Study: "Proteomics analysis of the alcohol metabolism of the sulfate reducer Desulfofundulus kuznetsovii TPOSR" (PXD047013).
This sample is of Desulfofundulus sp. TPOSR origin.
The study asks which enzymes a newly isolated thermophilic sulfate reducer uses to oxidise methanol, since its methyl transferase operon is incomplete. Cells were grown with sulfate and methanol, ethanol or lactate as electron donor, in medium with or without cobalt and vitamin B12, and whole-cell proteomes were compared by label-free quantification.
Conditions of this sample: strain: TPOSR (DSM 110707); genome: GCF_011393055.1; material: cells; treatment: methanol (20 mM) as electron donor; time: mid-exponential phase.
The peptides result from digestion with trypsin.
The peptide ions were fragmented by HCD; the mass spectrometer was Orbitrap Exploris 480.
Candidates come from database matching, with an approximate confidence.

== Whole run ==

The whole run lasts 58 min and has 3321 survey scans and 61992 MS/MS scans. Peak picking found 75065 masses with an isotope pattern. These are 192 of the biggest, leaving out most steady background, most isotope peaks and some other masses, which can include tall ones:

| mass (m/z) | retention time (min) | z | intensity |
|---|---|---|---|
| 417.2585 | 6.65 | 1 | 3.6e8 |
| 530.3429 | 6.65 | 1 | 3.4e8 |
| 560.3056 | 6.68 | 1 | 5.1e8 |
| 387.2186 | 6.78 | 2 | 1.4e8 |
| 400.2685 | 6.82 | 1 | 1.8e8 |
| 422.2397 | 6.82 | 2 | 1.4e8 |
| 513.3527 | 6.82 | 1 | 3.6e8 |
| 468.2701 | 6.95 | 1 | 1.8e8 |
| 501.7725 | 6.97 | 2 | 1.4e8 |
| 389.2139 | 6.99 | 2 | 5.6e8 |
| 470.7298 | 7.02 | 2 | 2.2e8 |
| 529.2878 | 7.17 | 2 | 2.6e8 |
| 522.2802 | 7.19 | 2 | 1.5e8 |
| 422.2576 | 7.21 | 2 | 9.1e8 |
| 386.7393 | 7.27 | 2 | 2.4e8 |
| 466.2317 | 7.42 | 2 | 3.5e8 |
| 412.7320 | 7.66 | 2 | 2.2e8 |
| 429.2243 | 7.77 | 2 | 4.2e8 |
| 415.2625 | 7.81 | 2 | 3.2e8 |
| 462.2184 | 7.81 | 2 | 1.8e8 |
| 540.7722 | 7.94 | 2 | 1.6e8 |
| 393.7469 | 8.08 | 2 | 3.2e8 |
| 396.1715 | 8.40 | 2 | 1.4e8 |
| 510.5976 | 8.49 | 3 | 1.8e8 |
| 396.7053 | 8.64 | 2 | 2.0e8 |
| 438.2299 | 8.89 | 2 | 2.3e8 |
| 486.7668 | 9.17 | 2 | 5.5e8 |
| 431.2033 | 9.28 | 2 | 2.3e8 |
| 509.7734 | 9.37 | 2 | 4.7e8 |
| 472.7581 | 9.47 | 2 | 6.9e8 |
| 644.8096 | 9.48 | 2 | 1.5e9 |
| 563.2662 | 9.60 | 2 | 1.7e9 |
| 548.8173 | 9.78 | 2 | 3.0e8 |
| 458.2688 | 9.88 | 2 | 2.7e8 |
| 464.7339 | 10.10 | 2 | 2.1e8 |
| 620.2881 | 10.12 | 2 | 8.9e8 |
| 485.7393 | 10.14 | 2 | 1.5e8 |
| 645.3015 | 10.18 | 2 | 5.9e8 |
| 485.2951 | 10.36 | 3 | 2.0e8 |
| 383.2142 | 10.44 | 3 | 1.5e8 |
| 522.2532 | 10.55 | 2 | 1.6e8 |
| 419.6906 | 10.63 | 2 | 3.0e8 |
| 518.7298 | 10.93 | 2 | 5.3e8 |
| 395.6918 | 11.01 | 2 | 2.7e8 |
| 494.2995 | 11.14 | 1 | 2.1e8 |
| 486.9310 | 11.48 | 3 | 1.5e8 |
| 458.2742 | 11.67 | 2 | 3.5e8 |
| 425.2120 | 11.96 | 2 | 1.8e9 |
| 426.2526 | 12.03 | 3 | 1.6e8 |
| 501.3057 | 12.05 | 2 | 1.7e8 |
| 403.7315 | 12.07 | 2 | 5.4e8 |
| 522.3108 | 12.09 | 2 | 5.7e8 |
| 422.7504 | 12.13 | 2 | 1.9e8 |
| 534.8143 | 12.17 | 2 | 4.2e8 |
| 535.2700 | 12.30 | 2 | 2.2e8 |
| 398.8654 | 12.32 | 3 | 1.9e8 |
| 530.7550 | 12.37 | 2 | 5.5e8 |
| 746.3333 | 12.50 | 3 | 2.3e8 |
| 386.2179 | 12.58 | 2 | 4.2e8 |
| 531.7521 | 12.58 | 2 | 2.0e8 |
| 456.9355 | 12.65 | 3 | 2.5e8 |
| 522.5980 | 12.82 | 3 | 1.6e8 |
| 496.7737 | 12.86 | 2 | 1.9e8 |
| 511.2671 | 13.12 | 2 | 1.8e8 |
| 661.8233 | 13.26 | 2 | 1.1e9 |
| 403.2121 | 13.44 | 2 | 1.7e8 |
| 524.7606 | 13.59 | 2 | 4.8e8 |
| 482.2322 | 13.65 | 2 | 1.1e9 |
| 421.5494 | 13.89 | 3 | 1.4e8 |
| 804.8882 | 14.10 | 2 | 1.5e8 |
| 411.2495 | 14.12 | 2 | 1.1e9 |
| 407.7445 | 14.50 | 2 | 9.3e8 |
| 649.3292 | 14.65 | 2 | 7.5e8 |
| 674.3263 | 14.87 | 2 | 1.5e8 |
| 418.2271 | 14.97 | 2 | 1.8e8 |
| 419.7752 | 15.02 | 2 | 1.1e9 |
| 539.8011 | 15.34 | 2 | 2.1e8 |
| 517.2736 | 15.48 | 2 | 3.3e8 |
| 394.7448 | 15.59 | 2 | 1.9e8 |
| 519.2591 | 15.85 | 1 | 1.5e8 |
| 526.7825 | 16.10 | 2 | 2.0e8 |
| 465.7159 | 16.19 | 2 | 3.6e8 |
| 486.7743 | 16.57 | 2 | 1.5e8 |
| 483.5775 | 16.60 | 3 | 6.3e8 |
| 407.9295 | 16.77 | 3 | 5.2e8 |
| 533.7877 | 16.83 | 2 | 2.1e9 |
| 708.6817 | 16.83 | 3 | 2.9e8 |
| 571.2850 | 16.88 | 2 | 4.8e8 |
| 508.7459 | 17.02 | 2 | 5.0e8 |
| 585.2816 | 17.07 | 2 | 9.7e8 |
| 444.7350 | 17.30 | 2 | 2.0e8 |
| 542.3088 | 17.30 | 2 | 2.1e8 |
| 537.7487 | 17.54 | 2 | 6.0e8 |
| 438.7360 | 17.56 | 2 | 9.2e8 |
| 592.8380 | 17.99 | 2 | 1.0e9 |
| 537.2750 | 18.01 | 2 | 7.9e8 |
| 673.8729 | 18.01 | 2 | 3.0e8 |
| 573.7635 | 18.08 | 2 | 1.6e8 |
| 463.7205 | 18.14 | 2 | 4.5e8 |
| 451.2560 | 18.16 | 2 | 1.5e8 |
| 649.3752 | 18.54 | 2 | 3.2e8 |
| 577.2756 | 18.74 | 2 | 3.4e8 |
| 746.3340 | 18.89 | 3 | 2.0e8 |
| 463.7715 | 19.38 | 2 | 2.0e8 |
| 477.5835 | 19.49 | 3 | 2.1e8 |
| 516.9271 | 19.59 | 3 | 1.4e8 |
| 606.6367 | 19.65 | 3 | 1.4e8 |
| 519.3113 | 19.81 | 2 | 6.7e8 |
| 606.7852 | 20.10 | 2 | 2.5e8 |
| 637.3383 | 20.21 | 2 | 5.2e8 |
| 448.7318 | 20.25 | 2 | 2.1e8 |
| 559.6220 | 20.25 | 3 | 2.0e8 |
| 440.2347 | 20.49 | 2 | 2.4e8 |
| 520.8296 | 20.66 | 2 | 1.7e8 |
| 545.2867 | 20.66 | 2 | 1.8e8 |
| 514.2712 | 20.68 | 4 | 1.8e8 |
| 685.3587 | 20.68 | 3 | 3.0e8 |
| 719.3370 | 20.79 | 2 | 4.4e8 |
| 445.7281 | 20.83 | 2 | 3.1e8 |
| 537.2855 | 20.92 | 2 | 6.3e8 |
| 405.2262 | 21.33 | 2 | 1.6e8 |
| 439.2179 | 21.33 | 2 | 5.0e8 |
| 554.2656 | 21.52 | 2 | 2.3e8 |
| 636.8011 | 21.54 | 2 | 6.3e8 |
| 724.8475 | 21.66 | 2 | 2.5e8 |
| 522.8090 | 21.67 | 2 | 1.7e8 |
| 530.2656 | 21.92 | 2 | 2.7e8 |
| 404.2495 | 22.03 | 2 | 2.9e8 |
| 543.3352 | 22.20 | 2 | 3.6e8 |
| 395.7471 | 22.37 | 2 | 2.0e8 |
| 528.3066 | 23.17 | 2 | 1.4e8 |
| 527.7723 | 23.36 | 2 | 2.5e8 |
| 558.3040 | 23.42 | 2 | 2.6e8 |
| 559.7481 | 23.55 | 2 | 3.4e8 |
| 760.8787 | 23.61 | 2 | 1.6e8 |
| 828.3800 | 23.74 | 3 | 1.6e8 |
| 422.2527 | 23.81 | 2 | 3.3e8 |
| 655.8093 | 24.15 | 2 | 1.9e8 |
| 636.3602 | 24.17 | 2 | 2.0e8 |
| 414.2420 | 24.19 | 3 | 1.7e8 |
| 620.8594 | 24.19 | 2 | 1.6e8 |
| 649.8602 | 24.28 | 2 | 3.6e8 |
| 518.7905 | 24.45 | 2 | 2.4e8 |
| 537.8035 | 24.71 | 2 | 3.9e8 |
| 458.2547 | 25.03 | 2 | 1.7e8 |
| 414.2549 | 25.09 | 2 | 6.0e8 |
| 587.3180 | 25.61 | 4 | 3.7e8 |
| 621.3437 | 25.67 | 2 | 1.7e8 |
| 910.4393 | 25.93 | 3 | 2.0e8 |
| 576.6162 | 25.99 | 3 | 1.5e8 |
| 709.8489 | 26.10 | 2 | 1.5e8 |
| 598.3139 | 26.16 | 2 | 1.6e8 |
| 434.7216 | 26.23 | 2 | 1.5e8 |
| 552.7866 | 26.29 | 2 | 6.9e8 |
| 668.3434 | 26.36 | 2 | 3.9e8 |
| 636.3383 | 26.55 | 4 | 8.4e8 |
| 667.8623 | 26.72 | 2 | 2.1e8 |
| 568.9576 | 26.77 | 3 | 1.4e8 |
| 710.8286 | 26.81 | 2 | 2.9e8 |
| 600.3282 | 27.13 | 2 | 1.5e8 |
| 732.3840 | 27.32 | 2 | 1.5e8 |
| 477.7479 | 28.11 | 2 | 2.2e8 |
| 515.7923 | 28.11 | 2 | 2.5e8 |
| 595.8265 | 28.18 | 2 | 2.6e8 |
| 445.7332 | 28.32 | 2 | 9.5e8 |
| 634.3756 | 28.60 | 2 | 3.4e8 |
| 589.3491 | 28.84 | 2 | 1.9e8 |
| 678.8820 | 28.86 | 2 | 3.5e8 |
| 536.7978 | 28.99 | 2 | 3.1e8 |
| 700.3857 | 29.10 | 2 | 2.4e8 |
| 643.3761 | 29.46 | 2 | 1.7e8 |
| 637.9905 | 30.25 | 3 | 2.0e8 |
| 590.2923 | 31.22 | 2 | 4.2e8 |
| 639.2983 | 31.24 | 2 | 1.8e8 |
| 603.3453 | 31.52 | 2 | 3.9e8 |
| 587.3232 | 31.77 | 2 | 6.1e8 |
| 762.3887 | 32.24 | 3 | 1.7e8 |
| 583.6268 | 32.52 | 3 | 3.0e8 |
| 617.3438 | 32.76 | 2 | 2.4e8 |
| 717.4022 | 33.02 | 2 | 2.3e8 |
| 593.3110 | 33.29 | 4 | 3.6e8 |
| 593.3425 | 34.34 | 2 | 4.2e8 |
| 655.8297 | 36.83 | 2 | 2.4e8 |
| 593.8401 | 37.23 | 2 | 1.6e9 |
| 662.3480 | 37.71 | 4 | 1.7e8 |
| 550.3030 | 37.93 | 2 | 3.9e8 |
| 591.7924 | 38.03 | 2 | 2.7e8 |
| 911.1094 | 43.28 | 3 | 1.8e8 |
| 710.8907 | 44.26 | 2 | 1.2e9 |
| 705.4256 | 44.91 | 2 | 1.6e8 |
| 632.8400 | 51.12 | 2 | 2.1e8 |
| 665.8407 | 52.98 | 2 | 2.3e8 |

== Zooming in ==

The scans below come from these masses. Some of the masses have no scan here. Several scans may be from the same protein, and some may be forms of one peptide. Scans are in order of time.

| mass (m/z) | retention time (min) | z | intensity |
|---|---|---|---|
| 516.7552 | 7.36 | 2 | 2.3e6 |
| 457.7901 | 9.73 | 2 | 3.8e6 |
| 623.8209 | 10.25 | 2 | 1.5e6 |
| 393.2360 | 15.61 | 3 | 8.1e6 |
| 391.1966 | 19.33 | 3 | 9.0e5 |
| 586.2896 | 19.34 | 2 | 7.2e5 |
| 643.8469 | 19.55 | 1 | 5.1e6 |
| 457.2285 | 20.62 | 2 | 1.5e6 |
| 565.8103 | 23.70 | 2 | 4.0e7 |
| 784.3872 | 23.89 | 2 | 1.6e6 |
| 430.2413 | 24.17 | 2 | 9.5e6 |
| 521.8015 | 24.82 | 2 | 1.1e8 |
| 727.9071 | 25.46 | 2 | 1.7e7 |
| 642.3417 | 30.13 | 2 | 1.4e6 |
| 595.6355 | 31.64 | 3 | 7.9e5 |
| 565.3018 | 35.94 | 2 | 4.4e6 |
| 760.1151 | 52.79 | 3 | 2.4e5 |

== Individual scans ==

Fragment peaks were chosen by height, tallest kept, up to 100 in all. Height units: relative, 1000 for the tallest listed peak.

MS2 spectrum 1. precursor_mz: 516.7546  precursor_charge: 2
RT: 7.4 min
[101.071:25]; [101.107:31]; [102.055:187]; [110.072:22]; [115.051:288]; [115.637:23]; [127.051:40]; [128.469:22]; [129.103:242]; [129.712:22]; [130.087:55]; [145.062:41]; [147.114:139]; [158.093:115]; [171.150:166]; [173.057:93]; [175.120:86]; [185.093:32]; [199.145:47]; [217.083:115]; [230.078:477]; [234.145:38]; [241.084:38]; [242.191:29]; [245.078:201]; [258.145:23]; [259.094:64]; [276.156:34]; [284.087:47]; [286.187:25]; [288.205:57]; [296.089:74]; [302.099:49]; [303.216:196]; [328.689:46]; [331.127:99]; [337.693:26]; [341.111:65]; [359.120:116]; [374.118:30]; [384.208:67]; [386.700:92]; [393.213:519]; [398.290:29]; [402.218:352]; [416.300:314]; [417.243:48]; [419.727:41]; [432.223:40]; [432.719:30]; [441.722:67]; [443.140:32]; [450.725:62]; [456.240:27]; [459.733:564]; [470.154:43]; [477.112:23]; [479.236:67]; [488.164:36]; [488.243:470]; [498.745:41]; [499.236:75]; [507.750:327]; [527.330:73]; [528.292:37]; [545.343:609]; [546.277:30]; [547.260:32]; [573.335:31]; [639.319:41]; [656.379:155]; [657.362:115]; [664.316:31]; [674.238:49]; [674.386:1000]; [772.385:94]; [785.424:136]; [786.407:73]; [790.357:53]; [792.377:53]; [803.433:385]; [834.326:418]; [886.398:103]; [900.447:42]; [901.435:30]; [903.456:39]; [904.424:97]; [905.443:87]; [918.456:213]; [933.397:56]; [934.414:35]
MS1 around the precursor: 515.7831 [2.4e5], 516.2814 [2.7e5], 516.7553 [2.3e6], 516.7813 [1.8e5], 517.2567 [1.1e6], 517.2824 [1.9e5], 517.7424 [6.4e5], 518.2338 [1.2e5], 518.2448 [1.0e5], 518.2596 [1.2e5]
Rank 1: GGDEEELRK (very strong, 99%)
Fragment matches: {"K immonium": 101.107, "E immonium": 102.055, "b2": 115.051, "y1-H2O": 129.103, "y1-NH3": 130.087, "int GD-CO": 145.062, "y1": 147.114, "int GD": 173.057, "int DE-CO": 217.083, "b3": 230.078, "int EE-H2O": 241.084, "int DE": 245.078, "int EE": 259.094, "int GDE-H2O": 284.087, "y2-NH3": 286.187, "int GDE": 302.099, "y2": 303.216, "y5-H2O++": 328.689, "a4": 331.127, "y5++": 337.693, "b4-H2O": 341.111, "b4": 359.120, "int DEE": 374.118, "y6-H2O++": 393.213, "y3-H2O": 398.290, "y6++": 402.218, "y3": 416.300, "y7-H2O++": 450.725, "y7++": 459.733, "b5-H2O": 470.154, "y8-H2O++": 479.236, "b5": 488.164, "y8++": 488.243, "p-H2O++": 507.750, "y4-H2O": 527.330, "y4": 545.343, "y5-H2O": 656.379, "y5-NH3": 657.362, "y5": 674.386, "y6-H2O": 785.424, "y6-NH3": 786.407, "y6": 803.433, "b8": 886.398, "y7-H2O": 900.447, "y7-NH3": 901.435, "y7": 918.456}

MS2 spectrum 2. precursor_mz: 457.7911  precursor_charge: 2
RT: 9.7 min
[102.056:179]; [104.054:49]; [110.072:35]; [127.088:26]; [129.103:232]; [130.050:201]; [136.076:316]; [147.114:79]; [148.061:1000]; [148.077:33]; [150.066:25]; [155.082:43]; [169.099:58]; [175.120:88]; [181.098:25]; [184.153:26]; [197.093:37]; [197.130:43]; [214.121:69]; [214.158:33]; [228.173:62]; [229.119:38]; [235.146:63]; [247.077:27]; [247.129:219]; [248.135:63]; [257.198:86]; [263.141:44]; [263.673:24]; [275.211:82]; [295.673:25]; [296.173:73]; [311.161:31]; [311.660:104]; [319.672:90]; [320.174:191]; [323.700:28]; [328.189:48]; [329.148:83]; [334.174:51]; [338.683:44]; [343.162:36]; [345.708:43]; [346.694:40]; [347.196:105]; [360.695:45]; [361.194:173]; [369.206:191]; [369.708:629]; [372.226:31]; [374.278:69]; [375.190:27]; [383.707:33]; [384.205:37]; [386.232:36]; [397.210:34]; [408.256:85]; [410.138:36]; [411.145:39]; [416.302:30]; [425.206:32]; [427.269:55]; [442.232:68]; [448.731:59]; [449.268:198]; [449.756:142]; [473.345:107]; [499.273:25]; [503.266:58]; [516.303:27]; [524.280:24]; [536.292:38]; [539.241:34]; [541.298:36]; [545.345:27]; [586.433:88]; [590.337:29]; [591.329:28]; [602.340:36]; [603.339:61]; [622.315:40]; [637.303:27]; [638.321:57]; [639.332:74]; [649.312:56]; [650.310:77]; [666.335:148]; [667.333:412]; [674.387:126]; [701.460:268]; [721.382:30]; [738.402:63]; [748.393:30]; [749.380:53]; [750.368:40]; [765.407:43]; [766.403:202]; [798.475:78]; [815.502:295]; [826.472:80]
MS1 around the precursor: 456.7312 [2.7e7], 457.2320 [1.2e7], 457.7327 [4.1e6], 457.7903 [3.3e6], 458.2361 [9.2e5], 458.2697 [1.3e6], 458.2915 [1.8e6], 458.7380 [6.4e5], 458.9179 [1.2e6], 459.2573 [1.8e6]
Rank 1: VNDLVVKK (very strong, 99%)
Fragment matches: {"y1-H2O": 129.103, "y1": 147.114, "b2-NH3": 197.093, "b2": 214.121, "y2-H2O": 257.198, "y2": 275.211, "b3": 329.148, "y3": 374.278, "y7++": 408.256, "b4-NH3": 425.206, "b4": 442.232, "y4": 473.345, "b5-NH3": 524.280, "b5": 541.298, "y5": 586.433, "y6": 701.460, "y7-NH3": 798.475, "y7": 815.502}

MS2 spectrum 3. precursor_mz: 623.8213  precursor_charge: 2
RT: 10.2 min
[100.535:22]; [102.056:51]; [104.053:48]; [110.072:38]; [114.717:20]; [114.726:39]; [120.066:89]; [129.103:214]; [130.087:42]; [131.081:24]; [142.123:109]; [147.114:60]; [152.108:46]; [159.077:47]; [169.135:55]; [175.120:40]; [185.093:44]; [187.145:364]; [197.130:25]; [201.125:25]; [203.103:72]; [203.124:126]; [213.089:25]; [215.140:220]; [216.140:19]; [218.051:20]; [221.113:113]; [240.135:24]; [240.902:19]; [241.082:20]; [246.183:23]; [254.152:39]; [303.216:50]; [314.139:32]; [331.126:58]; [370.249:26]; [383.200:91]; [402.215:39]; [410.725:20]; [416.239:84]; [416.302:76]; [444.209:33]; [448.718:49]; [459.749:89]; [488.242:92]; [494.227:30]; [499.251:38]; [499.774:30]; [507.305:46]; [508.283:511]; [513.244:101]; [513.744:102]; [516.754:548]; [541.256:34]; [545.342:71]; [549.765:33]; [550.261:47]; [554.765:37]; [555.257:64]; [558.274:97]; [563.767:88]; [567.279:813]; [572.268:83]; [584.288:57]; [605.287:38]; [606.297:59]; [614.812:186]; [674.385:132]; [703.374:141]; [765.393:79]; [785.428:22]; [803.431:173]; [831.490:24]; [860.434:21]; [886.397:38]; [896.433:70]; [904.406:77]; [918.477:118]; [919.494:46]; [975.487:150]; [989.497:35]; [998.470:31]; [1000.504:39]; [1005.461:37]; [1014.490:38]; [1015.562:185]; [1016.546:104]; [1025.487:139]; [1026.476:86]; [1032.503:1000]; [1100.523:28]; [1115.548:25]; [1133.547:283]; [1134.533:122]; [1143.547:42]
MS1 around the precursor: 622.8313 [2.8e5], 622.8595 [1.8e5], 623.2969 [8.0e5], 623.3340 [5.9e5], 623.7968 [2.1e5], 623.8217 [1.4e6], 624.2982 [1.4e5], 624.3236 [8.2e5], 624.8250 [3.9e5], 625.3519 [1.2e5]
Against scan 1, this peptide measures about 214.13 Da heavier. Recurring here: scan 1's y1, y2, y3, y4, y5, y6, y6++ and y8++. Moved by the same mass: that scan's b3 to 444.209 (b5 here), b8 to 1100.523 (b10 here).
Rank 1: LTGGDEEELRK (very strong, 99%)
Fragment matches: {"E immonium": 102.056, "y1-H2O": 129.103, "y1-NH3": 130.087, "int TG-CO": 131.081, "y1": 147.114, "int TG": 159.077, "a2": 187.145, "b2-H2O": 197.130, "b2": 215.140, "b3-H2O": 254.152, "y2": 303.216, "int TGGD": 331.126, "y6++": 402.215, "y3": 416.302, "b5": 444.209, "y8++": 488.242, "y9++": 516.754, "y4": 545.342, "y10-H2O++": 558.274, "y10++": 567.279, "p-H2O++": 614.812, "y5": 674.385, "y6-H2O": 785.428, "y6": 803.431, "y8": 975.487, "y9-H2O": 1014.490, "y9": 1032.503, "b10": 1100.523, "y10-H2O": 1115.548, "y10": 1133.547}

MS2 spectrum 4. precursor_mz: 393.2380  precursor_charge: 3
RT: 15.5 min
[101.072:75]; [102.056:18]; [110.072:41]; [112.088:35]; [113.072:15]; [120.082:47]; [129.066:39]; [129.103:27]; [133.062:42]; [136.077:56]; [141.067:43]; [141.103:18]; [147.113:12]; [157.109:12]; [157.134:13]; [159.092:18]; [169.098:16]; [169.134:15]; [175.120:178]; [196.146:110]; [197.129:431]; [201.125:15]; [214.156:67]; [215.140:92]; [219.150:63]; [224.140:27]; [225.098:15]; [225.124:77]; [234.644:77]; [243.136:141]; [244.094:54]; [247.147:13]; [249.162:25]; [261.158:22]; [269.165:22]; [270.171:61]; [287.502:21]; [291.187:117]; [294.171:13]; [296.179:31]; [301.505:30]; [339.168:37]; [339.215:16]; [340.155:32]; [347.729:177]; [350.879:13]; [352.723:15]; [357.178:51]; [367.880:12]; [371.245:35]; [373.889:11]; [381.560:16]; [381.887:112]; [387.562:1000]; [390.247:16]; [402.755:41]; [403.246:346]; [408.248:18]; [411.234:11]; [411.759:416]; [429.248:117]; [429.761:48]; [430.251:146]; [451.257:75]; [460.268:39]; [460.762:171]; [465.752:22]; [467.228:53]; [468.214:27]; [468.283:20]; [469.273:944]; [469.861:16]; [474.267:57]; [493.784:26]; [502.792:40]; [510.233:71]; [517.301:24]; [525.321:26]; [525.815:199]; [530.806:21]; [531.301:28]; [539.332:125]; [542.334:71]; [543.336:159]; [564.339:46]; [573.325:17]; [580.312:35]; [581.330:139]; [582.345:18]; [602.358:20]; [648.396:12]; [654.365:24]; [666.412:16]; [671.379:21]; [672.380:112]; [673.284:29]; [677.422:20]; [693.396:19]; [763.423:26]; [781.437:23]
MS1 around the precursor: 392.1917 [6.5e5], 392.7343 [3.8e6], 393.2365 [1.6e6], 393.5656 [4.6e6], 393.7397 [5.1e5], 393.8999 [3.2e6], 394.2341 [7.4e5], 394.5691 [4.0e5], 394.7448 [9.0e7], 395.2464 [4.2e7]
Rank 1: QLNQLLHRR (very strong, 99%)
Fragment matches: {"a1": 101.072, "H immonium": 110.072, "R-NH3 immonium": 112.088, "y1-H2O": 157.109, "y1": 175.120, "a2": 214.156, "b2-H2O": 224.140, "b2-NH3": 225.124, "y3++": 234.644, "y4++": 291.187, "b3-NH3": 339.168, "y5-NH3++": 339.215, "y5++": 347.729, "p-NH3+++": 387.562, "y6-NH3++": 403.246, "y6++": 411.759, "y3-NH3": 451.257, "y7-NH3++": 460.268, "b4-NH3": 467.228, "y3": 468.283, "b8-NH3++": 493.784, "y8++": 525.321, "y4-NH3": 564.339, "b5-NH3": 580.312, "y5-NH3": 677.422, "b6-NH3": 693.396}

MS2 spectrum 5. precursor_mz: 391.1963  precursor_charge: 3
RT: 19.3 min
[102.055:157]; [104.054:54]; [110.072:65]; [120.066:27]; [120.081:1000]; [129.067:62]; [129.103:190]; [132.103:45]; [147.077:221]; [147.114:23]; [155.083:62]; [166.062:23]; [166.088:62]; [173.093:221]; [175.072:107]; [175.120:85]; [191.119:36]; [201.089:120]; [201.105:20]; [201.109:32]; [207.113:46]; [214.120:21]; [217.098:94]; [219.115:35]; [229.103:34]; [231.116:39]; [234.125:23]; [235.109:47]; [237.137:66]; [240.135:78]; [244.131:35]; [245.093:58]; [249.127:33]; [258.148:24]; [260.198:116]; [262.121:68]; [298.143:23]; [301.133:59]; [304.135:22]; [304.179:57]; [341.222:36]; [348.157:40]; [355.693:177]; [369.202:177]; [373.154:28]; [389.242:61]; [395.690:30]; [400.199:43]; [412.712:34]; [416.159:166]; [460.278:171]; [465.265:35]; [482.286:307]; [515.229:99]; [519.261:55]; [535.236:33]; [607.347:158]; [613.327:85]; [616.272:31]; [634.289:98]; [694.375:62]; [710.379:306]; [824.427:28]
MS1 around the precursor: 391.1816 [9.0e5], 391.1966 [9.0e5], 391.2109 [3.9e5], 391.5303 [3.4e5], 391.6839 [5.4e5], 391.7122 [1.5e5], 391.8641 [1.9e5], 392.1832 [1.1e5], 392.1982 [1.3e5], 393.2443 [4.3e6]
Rank 1: AEFNPMLGHR (very strong, 99%)
Fragment matches: {"E immonium": 102.055, "M immonium": 104.054, "H immonium": 110.072, "F immonium": 120.081, "a2": 173.093, "y1": 175.120, "b2": 201.089, "int PM-CO": 201.105, "int PM": 229.103, "int FN-CO": 234.125, "int FN": 262.121, "b3": 348.157, "y6++": 355.693, "y3": 369.202, "y7++": 412.712, "y4-NH3": 465.265, "y4": 482.286, "y5": 613.327, "y6": 710.379, "y7": 824.427}

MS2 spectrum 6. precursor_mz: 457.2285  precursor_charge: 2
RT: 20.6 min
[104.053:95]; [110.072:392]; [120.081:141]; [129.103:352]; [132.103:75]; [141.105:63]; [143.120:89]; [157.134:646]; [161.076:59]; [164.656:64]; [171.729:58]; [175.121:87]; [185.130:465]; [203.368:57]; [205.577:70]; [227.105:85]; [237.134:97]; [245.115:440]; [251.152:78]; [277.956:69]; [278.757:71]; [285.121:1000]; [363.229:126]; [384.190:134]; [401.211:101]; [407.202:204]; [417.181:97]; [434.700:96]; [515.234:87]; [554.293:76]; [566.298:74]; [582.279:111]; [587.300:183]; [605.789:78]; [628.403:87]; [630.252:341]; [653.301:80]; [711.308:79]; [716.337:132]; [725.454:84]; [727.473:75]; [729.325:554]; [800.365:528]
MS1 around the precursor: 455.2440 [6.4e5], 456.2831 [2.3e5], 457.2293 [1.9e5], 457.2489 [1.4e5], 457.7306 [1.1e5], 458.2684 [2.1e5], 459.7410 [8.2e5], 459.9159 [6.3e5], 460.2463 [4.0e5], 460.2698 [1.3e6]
Rank 1: IAVDMVHE (very strong, 99%)
Fragment matches: {"M immonium": 104.053, "H immonium": 110.072, "a2": 157.134, "b2": 185.130, "int VH": 237.134, "y2": 285.121, "y3": 384.190, "int AVDM": 417.181, "y4": 515.234, "y5": 630.252, "y6": 729.325, "y7": 800.365}

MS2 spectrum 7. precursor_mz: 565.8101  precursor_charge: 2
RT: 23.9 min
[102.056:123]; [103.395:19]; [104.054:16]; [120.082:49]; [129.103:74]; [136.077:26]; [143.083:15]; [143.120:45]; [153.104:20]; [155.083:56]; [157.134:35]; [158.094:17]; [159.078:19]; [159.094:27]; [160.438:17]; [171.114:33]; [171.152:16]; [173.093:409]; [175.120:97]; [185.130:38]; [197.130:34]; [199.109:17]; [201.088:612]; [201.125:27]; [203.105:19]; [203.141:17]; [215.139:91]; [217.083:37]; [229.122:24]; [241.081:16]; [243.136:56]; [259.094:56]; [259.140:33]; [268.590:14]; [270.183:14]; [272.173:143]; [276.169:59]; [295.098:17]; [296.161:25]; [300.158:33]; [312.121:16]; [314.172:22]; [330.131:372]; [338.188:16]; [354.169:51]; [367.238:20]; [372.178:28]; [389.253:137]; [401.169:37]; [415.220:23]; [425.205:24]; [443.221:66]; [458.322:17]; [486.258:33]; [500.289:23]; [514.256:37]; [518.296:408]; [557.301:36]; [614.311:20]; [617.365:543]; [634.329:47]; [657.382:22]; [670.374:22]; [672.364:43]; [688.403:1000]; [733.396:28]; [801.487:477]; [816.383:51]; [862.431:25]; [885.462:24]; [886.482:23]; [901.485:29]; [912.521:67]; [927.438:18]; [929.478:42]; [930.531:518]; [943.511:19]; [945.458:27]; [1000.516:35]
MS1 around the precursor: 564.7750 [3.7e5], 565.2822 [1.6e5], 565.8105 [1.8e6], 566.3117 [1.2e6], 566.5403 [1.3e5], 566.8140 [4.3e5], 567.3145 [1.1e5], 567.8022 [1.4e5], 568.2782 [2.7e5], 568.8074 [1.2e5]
Rank 1: AEELAVEITR (very strong, 99%)
Fragment matches: {"E immonium": 102.056, "int AV-CO": 143.120, "int LA-CO": 157.134, "y1-NH3": 158.094, "int AV": 171.114, "a2": 173.093, "y1": 175.120, "int LA": 185.130, "int IT-H2O": 197.130, "b2": 201.088, "int IT": 215.139, "int EE-H2O": 241.081, "int EL": 243.136, "int EE": 259.094, "y2-NH3": 259.140, "y2": 276.169, "int ELA-H2O": 296.161, "int AVE": 300.158, "b3-H2O": 312.121, "int ELA": 314.172, "b3": 330.131, "int EEL-H2O": 354.169, "int EEL": 372.178, "y3": 389.253, "b4-H2O": 425.205, "a5": 486.258, "y4-H2O": 500.289, "b5": 514.256, "y4": 518.296, "p-NH3++": 557.301, "y5": 617.365, "y6": 688.403, "y7": 801.487, "y8-H2O": 912.521, "y8": 930.531}

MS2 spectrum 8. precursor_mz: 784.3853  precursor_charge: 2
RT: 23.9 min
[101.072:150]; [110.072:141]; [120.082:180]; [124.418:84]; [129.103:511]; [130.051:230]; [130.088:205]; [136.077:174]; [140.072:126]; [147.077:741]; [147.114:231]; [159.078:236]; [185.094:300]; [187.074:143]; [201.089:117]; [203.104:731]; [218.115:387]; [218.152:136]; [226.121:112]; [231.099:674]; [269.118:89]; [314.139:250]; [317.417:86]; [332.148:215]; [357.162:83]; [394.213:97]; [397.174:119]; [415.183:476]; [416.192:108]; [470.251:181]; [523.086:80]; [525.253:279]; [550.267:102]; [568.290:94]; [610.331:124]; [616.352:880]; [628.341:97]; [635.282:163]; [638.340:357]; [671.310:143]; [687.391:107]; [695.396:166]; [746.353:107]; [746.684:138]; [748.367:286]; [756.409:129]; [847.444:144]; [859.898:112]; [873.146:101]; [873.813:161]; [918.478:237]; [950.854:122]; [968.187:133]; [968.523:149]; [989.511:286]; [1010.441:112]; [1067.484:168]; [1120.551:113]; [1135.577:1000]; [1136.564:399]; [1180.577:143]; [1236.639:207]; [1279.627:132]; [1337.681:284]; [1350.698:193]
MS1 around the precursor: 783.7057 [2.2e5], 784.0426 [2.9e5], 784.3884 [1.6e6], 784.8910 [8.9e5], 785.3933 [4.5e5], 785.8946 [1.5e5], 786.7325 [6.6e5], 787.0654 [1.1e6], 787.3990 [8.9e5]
Rank 1: TETTPDDIHGIVAAQ (very strong, 99%)
Fragment matches: {"Q immonium": 101.072, "H immonium": 110.072, "y1-NH3": 130.051, "y1": 147.077, "y2-NH3": 201.089, "a2": 203.104, "y2": 218.115, "b2": 231.099, "b3-H2O": 314.139, "b3": 332.148, "b4-H2O": 415.183, "y11++": 568.290, "int PDDIHG": 635.282, "y7": 695.396, "b9": 1010.441, "b10": 1067.484, "y11": 1135.577, "b11": 1180.577, "y12": 1236.639, "b12": 1279.627, "y13": 1337.681}

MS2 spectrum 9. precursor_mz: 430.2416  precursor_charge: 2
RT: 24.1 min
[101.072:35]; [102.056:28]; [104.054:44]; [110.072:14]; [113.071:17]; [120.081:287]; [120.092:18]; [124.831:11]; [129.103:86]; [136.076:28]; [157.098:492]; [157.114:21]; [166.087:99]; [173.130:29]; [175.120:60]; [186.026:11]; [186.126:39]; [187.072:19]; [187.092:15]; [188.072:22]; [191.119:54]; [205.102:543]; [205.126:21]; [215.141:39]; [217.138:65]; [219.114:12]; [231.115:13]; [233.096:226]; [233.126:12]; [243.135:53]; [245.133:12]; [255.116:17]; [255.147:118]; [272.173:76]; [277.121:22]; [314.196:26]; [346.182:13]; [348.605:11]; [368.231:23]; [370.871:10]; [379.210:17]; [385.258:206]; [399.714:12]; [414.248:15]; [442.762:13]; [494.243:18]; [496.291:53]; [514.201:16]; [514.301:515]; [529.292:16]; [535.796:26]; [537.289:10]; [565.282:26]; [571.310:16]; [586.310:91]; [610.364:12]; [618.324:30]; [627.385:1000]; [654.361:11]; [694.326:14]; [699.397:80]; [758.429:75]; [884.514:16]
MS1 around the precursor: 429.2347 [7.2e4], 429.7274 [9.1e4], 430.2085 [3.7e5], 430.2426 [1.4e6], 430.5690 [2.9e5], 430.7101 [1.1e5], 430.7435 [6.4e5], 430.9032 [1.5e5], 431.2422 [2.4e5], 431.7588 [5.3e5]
Rank 1: TMIEIPR (very strong, 99%)
Fragment matches: {"E immonium": 102.056, "M immonium": 104.054, "y1": 175.120, "a2": 205.102, "int IE-CO": 215.141, "int MI-CO": 217.138, "b2": 233.096, "int IE": 243.135, "int MI": 245.133, "y2-NH3": 255.147, "y2": 272.173, "y5++": 314.196, "b3": 346.182, "y3-NH3": 368.231, "y3": 385.258, "y4-H2O": 496.291, "y4": 514.301, "y5-NH3": 610.364, "y5": 627.385, "y6": 758.429}

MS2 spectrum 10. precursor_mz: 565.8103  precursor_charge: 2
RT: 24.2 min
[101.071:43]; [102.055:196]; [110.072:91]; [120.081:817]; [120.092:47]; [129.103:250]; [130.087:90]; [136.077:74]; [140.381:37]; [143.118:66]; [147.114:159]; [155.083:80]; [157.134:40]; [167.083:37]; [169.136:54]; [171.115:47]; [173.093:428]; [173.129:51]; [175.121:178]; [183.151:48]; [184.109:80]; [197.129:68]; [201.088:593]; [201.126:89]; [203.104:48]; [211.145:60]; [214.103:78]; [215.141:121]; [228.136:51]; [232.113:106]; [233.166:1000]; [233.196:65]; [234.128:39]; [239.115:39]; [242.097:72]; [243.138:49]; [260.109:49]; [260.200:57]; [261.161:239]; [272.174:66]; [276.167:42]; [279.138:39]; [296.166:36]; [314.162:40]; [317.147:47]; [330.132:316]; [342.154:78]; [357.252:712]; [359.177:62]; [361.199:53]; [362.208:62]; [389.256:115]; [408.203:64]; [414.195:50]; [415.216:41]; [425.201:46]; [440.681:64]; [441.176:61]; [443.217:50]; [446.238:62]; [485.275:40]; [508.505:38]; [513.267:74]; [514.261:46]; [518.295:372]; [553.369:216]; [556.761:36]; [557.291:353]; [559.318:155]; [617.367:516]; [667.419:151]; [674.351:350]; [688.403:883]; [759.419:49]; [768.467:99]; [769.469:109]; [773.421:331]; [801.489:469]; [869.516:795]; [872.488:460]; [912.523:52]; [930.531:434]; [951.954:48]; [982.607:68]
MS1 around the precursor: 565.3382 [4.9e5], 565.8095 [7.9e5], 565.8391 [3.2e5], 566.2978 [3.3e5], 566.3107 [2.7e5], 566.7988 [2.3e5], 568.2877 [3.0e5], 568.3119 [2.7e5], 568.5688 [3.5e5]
Same precursor as scan 7 and at about the same time. Shared peaks include scan 7's y1, y2, y3, y4, y5, y6, y7 and y8.
Rank 1: AEELAVEITR (very strong, 99%)
Fragment matches: {"E immonium": 102.055, "a2": 173.093, "y1": 175.121, "b2": 201.088, "y2": 276.167, "b3": 330.132, "y3": 389.256, "b4-H2O": 425.201, "b4": 443.217, "y4": 518.295, "p-NH3++": 557.291, "y5": 617.367, "y6": 688.403, "y7": 801.489, "y8-H2O": 912.523, "y8": 930.531}

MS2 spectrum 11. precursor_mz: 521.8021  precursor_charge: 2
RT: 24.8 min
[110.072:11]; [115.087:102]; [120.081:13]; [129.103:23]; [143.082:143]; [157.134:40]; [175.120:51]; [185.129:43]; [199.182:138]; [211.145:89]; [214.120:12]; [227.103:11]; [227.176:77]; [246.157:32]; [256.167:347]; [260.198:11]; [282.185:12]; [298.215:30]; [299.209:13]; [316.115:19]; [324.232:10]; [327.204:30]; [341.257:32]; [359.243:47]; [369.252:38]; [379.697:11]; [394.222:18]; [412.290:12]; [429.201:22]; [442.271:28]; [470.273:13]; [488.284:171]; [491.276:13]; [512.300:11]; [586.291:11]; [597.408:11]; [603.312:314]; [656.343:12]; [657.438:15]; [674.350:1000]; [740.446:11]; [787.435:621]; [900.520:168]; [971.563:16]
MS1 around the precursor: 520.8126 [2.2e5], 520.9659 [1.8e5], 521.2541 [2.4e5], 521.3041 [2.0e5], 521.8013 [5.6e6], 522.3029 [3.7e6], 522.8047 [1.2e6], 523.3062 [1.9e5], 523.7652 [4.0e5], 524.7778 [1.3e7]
Rank 1: AALLADEIAR (very strong, 99%)
Fragment matches: {"a2": 115.087, "b2": 143.082, "int AL-CO": 157.134, "y1": 175.120, "int AL": 185.129, "int LL-CO": 199.182, "int LL": 227.176, "y2": 246.157, "b3": 256.167, "int ALL": 298.215, "int ADE": 316.115, "a4": 341.257, "y3": 359.243, "b4": 369.252, "y7++": 394.222, "int LADE": 429.201, "y4-H2O": 470.273, "y4": 488.284, "y5-NH3": 586.291, "y5": 603.312, "y6-H2O": 656.343, "y6": 674.350, "y7": 787.435, "y8": 900.520, "y9": 971.563}

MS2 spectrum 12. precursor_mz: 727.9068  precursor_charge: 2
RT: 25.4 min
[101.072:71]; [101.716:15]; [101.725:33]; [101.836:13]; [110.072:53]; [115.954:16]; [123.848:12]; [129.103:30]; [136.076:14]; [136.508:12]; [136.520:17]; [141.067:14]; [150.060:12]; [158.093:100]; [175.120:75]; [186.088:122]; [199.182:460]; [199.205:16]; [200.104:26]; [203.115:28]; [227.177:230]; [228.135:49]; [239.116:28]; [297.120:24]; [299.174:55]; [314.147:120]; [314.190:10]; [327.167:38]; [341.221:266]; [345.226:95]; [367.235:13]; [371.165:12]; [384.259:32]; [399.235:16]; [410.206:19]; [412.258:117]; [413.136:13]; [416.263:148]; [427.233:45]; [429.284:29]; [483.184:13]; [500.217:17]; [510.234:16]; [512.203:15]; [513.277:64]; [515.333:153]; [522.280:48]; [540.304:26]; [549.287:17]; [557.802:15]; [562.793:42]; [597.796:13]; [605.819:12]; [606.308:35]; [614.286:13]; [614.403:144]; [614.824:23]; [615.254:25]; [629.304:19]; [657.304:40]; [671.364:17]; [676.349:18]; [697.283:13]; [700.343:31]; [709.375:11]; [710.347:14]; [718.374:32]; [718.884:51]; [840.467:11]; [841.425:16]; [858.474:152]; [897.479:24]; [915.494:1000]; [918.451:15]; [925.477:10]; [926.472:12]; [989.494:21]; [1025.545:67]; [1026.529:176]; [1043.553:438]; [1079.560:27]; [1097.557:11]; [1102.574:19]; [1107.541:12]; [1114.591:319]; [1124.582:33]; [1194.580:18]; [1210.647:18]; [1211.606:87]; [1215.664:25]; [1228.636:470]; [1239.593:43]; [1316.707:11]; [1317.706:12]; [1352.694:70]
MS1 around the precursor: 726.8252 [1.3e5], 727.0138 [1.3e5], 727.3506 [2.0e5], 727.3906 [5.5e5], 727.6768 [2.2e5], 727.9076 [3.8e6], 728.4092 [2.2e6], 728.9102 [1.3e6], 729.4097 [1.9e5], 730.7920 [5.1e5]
Rank 1: LLNAQGEDVVAGIR (weak, 50%); or LINAQGEDVVAGIR (weak, 50%)
Fragment matches under the best match: {"Q immonium": 101.072, "y1-NH3": 158.093, "y1": 175.120, "int NA": 186.088, "a2": 199.182, "int AQ": 200.104, "b2": 227.177, "int LN": 228.135, "int LNA": 299.174, "int NAQ": 314.147, "b3": 341.221, "y3": 345.226, "y4-NH3": 399.235, "b4": 412.258, "y4": 416.263, "int LNAQ": 427.233, "y10-H2O++": 513.277, "y5": 515.333, "y10++": 522.280, "y11-NH3++": 549.287, "y11++": 557.802, "y12-H2O++": 605.819, "y12-NH3++": 606.308, "y6": 614.403, "y12++": 614.824, "y13++": 671.364, "y8-H2O": 840.467, "y8": 858.474, "y9-H2O": 897.479, "y9": 915.494, "y10-H2O": 1025.545, "y10-NH3": 1026.529, "y10": 1043.553, "y11-NH3": 1097.557, "y11": 1114.591, "y12-NH3": 1211.606, "y12": 1228.636}

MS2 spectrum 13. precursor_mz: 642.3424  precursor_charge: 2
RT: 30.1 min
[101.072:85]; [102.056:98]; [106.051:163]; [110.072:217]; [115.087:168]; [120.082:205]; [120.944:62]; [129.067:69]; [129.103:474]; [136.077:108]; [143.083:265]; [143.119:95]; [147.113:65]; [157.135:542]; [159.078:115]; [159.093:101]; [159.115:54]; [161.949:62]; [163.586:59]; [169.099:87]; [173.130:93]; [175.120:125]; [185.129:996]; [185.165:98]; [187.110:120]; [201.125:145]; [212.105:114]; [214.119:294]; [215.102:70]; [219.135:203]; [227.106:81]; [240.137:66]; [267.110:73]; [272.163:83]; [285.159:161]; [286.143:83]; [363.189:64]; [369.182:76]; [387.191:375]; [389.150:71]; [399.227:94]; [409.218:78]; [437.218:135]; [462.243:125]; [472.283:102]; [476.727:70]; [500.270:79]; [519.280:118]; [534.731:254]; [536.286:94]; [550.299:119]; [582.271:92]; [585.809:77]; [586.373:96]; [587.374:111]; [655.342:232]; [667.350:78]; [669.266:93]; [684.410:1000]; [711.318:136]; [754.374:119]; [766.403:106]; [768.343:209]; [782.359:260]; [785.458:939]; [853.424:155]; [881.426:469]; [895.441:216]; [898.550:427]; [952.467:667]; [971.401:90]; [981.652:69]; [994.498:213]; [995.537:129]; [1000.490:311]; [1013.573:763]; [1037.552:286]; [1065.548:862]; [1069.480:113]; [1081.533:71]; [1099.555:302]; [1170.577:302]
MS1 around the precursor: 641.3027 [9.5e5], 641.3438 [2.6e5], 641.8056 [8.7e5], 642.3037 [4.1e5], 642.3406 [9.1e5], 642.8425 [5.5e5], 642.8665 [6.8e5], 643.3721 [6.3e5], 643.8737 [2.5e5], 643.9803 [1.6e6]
Relative to scan 6, this peptide measures about 370.23 Da heavier. Shared peaks include that scan's b2. Shifted by that mass: scan 6's y2 to 655.342 (y6 here), y5 to 1000.490 (y9 here), y6 to 1099.555 (y10 here), y7 to 1170.577 (y11 here).
Rank 1: IAVDMVHEGLIS (very strong, 99%)
Fragment matches: {"E immonium": 102.056, "y1": 106.051, "H immonium": 110.072, "a2": 157.135, "b2": 185.129, "y2-H2O": 201.125, "y2": 219.135, "int AVD": 286.143, "b4": 399.227, "int HEGL": 437.218, "b9++": 476.727, "y5-H2O": 500.270, "y11++": 585.809, "y6": 655.342, "b7": 766.403, "b8": 895.441, "b9": 952.467, "y9": 1000.490, "a10": 1037.552, "b10": 1065.548, "y10-H2O": 1081.533, "y10": 1099.555, "y11": 1170.577}

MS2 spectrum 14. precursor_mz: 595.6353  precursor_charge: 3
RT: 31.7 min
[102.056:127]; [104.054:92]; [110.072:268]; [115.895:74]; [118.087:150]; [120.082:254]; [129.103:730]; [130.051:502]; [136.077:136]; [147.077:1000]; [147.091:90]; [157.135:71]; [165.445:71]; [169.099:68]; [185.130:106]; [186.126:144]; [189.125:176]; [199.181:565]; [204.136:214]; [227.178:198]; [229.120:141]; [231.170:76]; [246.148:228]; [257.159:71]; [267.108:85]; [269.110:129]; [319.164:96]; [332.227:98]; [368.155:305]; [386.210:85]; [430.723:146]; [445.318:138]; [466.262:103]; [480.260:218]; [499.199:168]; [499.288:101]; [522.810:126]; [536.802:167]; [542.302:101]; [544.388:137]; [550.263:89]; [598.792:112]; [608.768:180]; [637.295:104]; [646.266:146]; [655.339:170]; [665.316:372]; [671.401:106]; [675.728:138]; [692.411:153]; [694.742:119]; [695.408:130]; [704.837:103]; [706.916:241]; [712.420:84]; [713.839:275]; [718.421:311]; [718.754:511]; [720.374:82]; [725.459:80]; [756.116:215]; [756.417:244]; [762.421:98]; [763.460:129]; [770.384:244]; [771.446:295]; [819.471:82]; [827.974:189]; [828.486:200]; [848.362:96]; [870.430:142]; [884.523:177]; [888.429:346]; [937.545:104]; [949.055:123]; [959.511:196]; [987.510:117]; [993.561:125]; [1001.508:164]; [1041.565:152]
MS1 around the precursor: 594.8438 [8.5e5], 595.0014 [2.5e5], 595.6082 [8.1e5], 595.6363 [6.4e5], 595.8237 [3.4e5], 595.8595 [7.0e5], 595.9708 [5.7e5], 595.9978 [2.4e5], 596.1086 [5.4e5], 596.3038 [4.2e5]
Rank 1: TEHMFMAPDRLPIVQ (very strong, 99%)
Fragment matches: {"E immonium": 102.056, "M immonium": 104.054, "H immonium": 110.072, "F immonium": 120.082, "y1-NH3": 130.051, "y1": 147.077, "y2-NH3": 229.120, "y2": 246.148, "b3": 368.155, "b4": 499.199, "b10++": 608.768, "b5": 646.266, "b11++": 665.316, "int PDRLPI": 692.411, "b12-H2O++": 704.837, "b12++": 713.839, "y6": 725.459, "b13++": 770.384, "y8": 937.545}

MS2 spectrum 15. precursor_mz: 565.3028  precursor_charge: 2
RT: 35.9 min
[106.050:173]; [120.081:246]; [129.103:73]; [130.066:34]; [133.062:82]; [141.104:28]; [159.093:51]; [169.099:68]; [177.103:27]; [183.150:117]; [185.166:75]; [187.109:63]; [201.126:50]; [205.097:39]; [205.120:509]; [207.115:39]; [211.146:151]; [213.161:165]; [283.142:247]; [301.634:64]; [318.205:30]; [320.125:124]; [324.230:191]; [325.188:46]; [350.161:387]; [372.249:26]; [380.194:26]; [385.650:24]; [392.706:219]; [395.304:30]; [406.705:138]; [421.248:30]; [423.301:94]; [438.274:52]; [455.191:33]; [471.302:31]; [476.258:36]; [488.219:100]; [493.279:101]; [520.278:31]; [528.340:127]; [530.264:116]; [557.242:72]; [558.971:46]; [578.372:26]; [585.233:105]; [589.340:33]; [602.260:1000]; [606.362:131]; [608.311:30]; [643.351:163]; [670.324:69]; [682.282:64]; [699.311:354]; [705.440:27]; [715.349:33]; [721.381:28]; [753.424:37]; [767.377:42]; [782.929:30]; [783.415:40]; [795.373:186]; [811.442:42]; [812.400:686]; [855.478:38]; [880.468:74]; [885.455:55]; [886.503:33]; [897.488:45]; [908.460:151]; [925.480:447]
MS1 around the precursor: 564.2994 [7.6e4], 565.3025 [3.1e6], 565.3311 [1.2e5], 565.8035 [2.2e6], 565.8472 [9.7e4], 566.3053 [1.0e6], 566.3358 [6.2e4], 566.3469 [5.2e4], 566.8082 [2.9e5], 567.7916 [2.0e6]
Rank 1: FGDPANPLLVS (very strong, 99%)
Fragment matches: {"y1": 106.050, "F immonium": 120.081, "int PA-CO": 141.104, "int PA": 169.099, "a2": 177.103, "int PL-CO": 183.150, "int LV-CO": 185.166, "y2-H2O": 187.109, "b2": 205.097, "y2": 205.120, "int PL": 211.146, "int LV": 213.161, "int PAN": 283.142, "y3": 318.205, "b3": 320.125, "int PLL": 324.230, "int NPL": 325.188, "int PANP": 380.194, "int PLLV": 423.301, "int NPLL": 438.274, "b5": 488.219, "int PANPL": 493.279, "y5": 528.340, "b6-NH3": 585.233, "b6": 602.260, "int PANPLL": 606.362, "b7-NH3": 682.282, "b7": 699.311, "b8-NH3": 795.373, "b8": 812.400, "a9": 897.488, "b9-NH3": 908.460, "b9": 925.480}

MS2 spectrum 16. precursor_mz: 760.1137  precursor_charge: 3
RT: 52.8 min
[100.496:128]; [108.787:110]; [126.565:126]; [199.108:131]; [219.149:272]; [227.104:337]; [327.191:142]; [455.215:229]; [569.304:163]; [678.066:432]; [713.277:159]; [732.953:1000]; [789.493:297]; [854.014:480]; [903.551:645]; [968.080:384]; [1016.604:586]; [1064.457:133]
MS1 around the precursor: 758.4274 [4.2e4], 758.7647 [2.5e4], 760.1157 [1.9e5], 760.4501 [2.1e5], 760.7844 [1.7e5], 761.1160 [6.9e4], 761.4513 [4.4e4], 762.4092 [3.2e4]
Rank 1: VFPEVEIPLVGEVRELALLR (strong, 90%)
Fragment matches: {"int PE-CO": 199.108, "a2": 219.149, "int PE": 227.104, "int PEVE": 455.215, "y18+++": 678.066, "y13++": 732.953, "y14++": 789.493, "y15++": 854.014, "y16++": 903.551, "y17++": 968.080, "y18++": 1016.604}

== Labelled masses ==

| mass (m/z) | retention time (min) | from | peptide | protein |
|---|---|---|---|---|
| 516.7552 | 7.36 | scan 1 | GGDEEELRK | Pyruvate, phosphate dikinase (A0A1M6A5N3) |
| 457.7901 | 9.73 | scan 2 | VNDLVVKK | Pyruvate, phosphate dikinase (A0A1M6A5N3) |
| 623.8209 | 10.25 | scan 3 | LTGGDEEELRK | Pyruvate, phosphate dikinase (A0A1M6A5N3) |
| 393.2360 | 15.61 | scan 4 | QLNQLLHRR | a variant or close relative of Pyruvate, phosphate dikinase (A0A1M6A5N3) |
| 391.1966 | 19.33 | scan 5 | AEFNPMLGHR | Pyruvate, phosphate dikinase (A0A1M6A5N3) |
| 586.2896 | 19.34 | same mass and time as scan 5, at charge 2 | AEFNPMLGHR | Pyruvate, phosphate dikinase (A0A1M6A5N3) |
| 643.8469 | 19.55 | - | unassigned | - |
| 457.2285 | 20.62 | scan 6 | IAVDMVHE | Pyruvate, phosphate dikinase (A0A1M6A5N3) |
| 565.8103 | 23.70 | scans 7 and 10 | AEELAVEITR | Pyruvate, phosphate dikinase (A0A1M6A5N3) |
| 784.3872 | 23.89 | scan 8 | TETTPDDIHGIVAAQ | Pyruvate, phosphate dikinase (A0A1M6A5N3) |
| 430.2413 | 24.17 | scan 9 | TMIEIPR | Pyruvate, phosphate dikinase (A0A1M6A5N3) |
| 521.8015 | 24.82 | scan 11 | AALLADEIAR | Pyruvate, phosphate dikinase (A0A1M6A5N3) |
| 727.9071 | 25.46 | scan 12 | LLNAQGEDVVAGIR (I or L uncertain) | Pyruvate, phosphate dikinase (A0A1M6A5N3) |
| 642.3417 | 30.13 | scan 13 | IAVDMVHEGLIS | Pyruvate, phosphate dikinase (A0A1M6A5N3) |
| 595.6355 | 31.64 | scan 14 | TEHMFMAPDRLPIVQ | Pyruvate, phosphate dikinase (A0A1M6A5N3) |
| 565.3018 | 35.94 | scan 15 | FGDPANPLLVS | Pyruvate, phosphate dikinase (A0A1M6A5N3) |
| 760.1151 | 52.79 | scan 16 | VFPEVEIPLVGEVRELALLR | Pyruvate, phosphate dikinase (A0A1M6A5N3) |

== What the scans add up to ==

- Scans 1, 2, 3, 4, 5, 6, 7, 8, 9, 10, 11, 12, 13, 14, 15 and 16: 15 peptides of Pyruvate, phosphate dikinase (SAMN02745219_00017, A0A1M6A5N3, Desulfofundulus thermosubterraneus) or of its close relatives.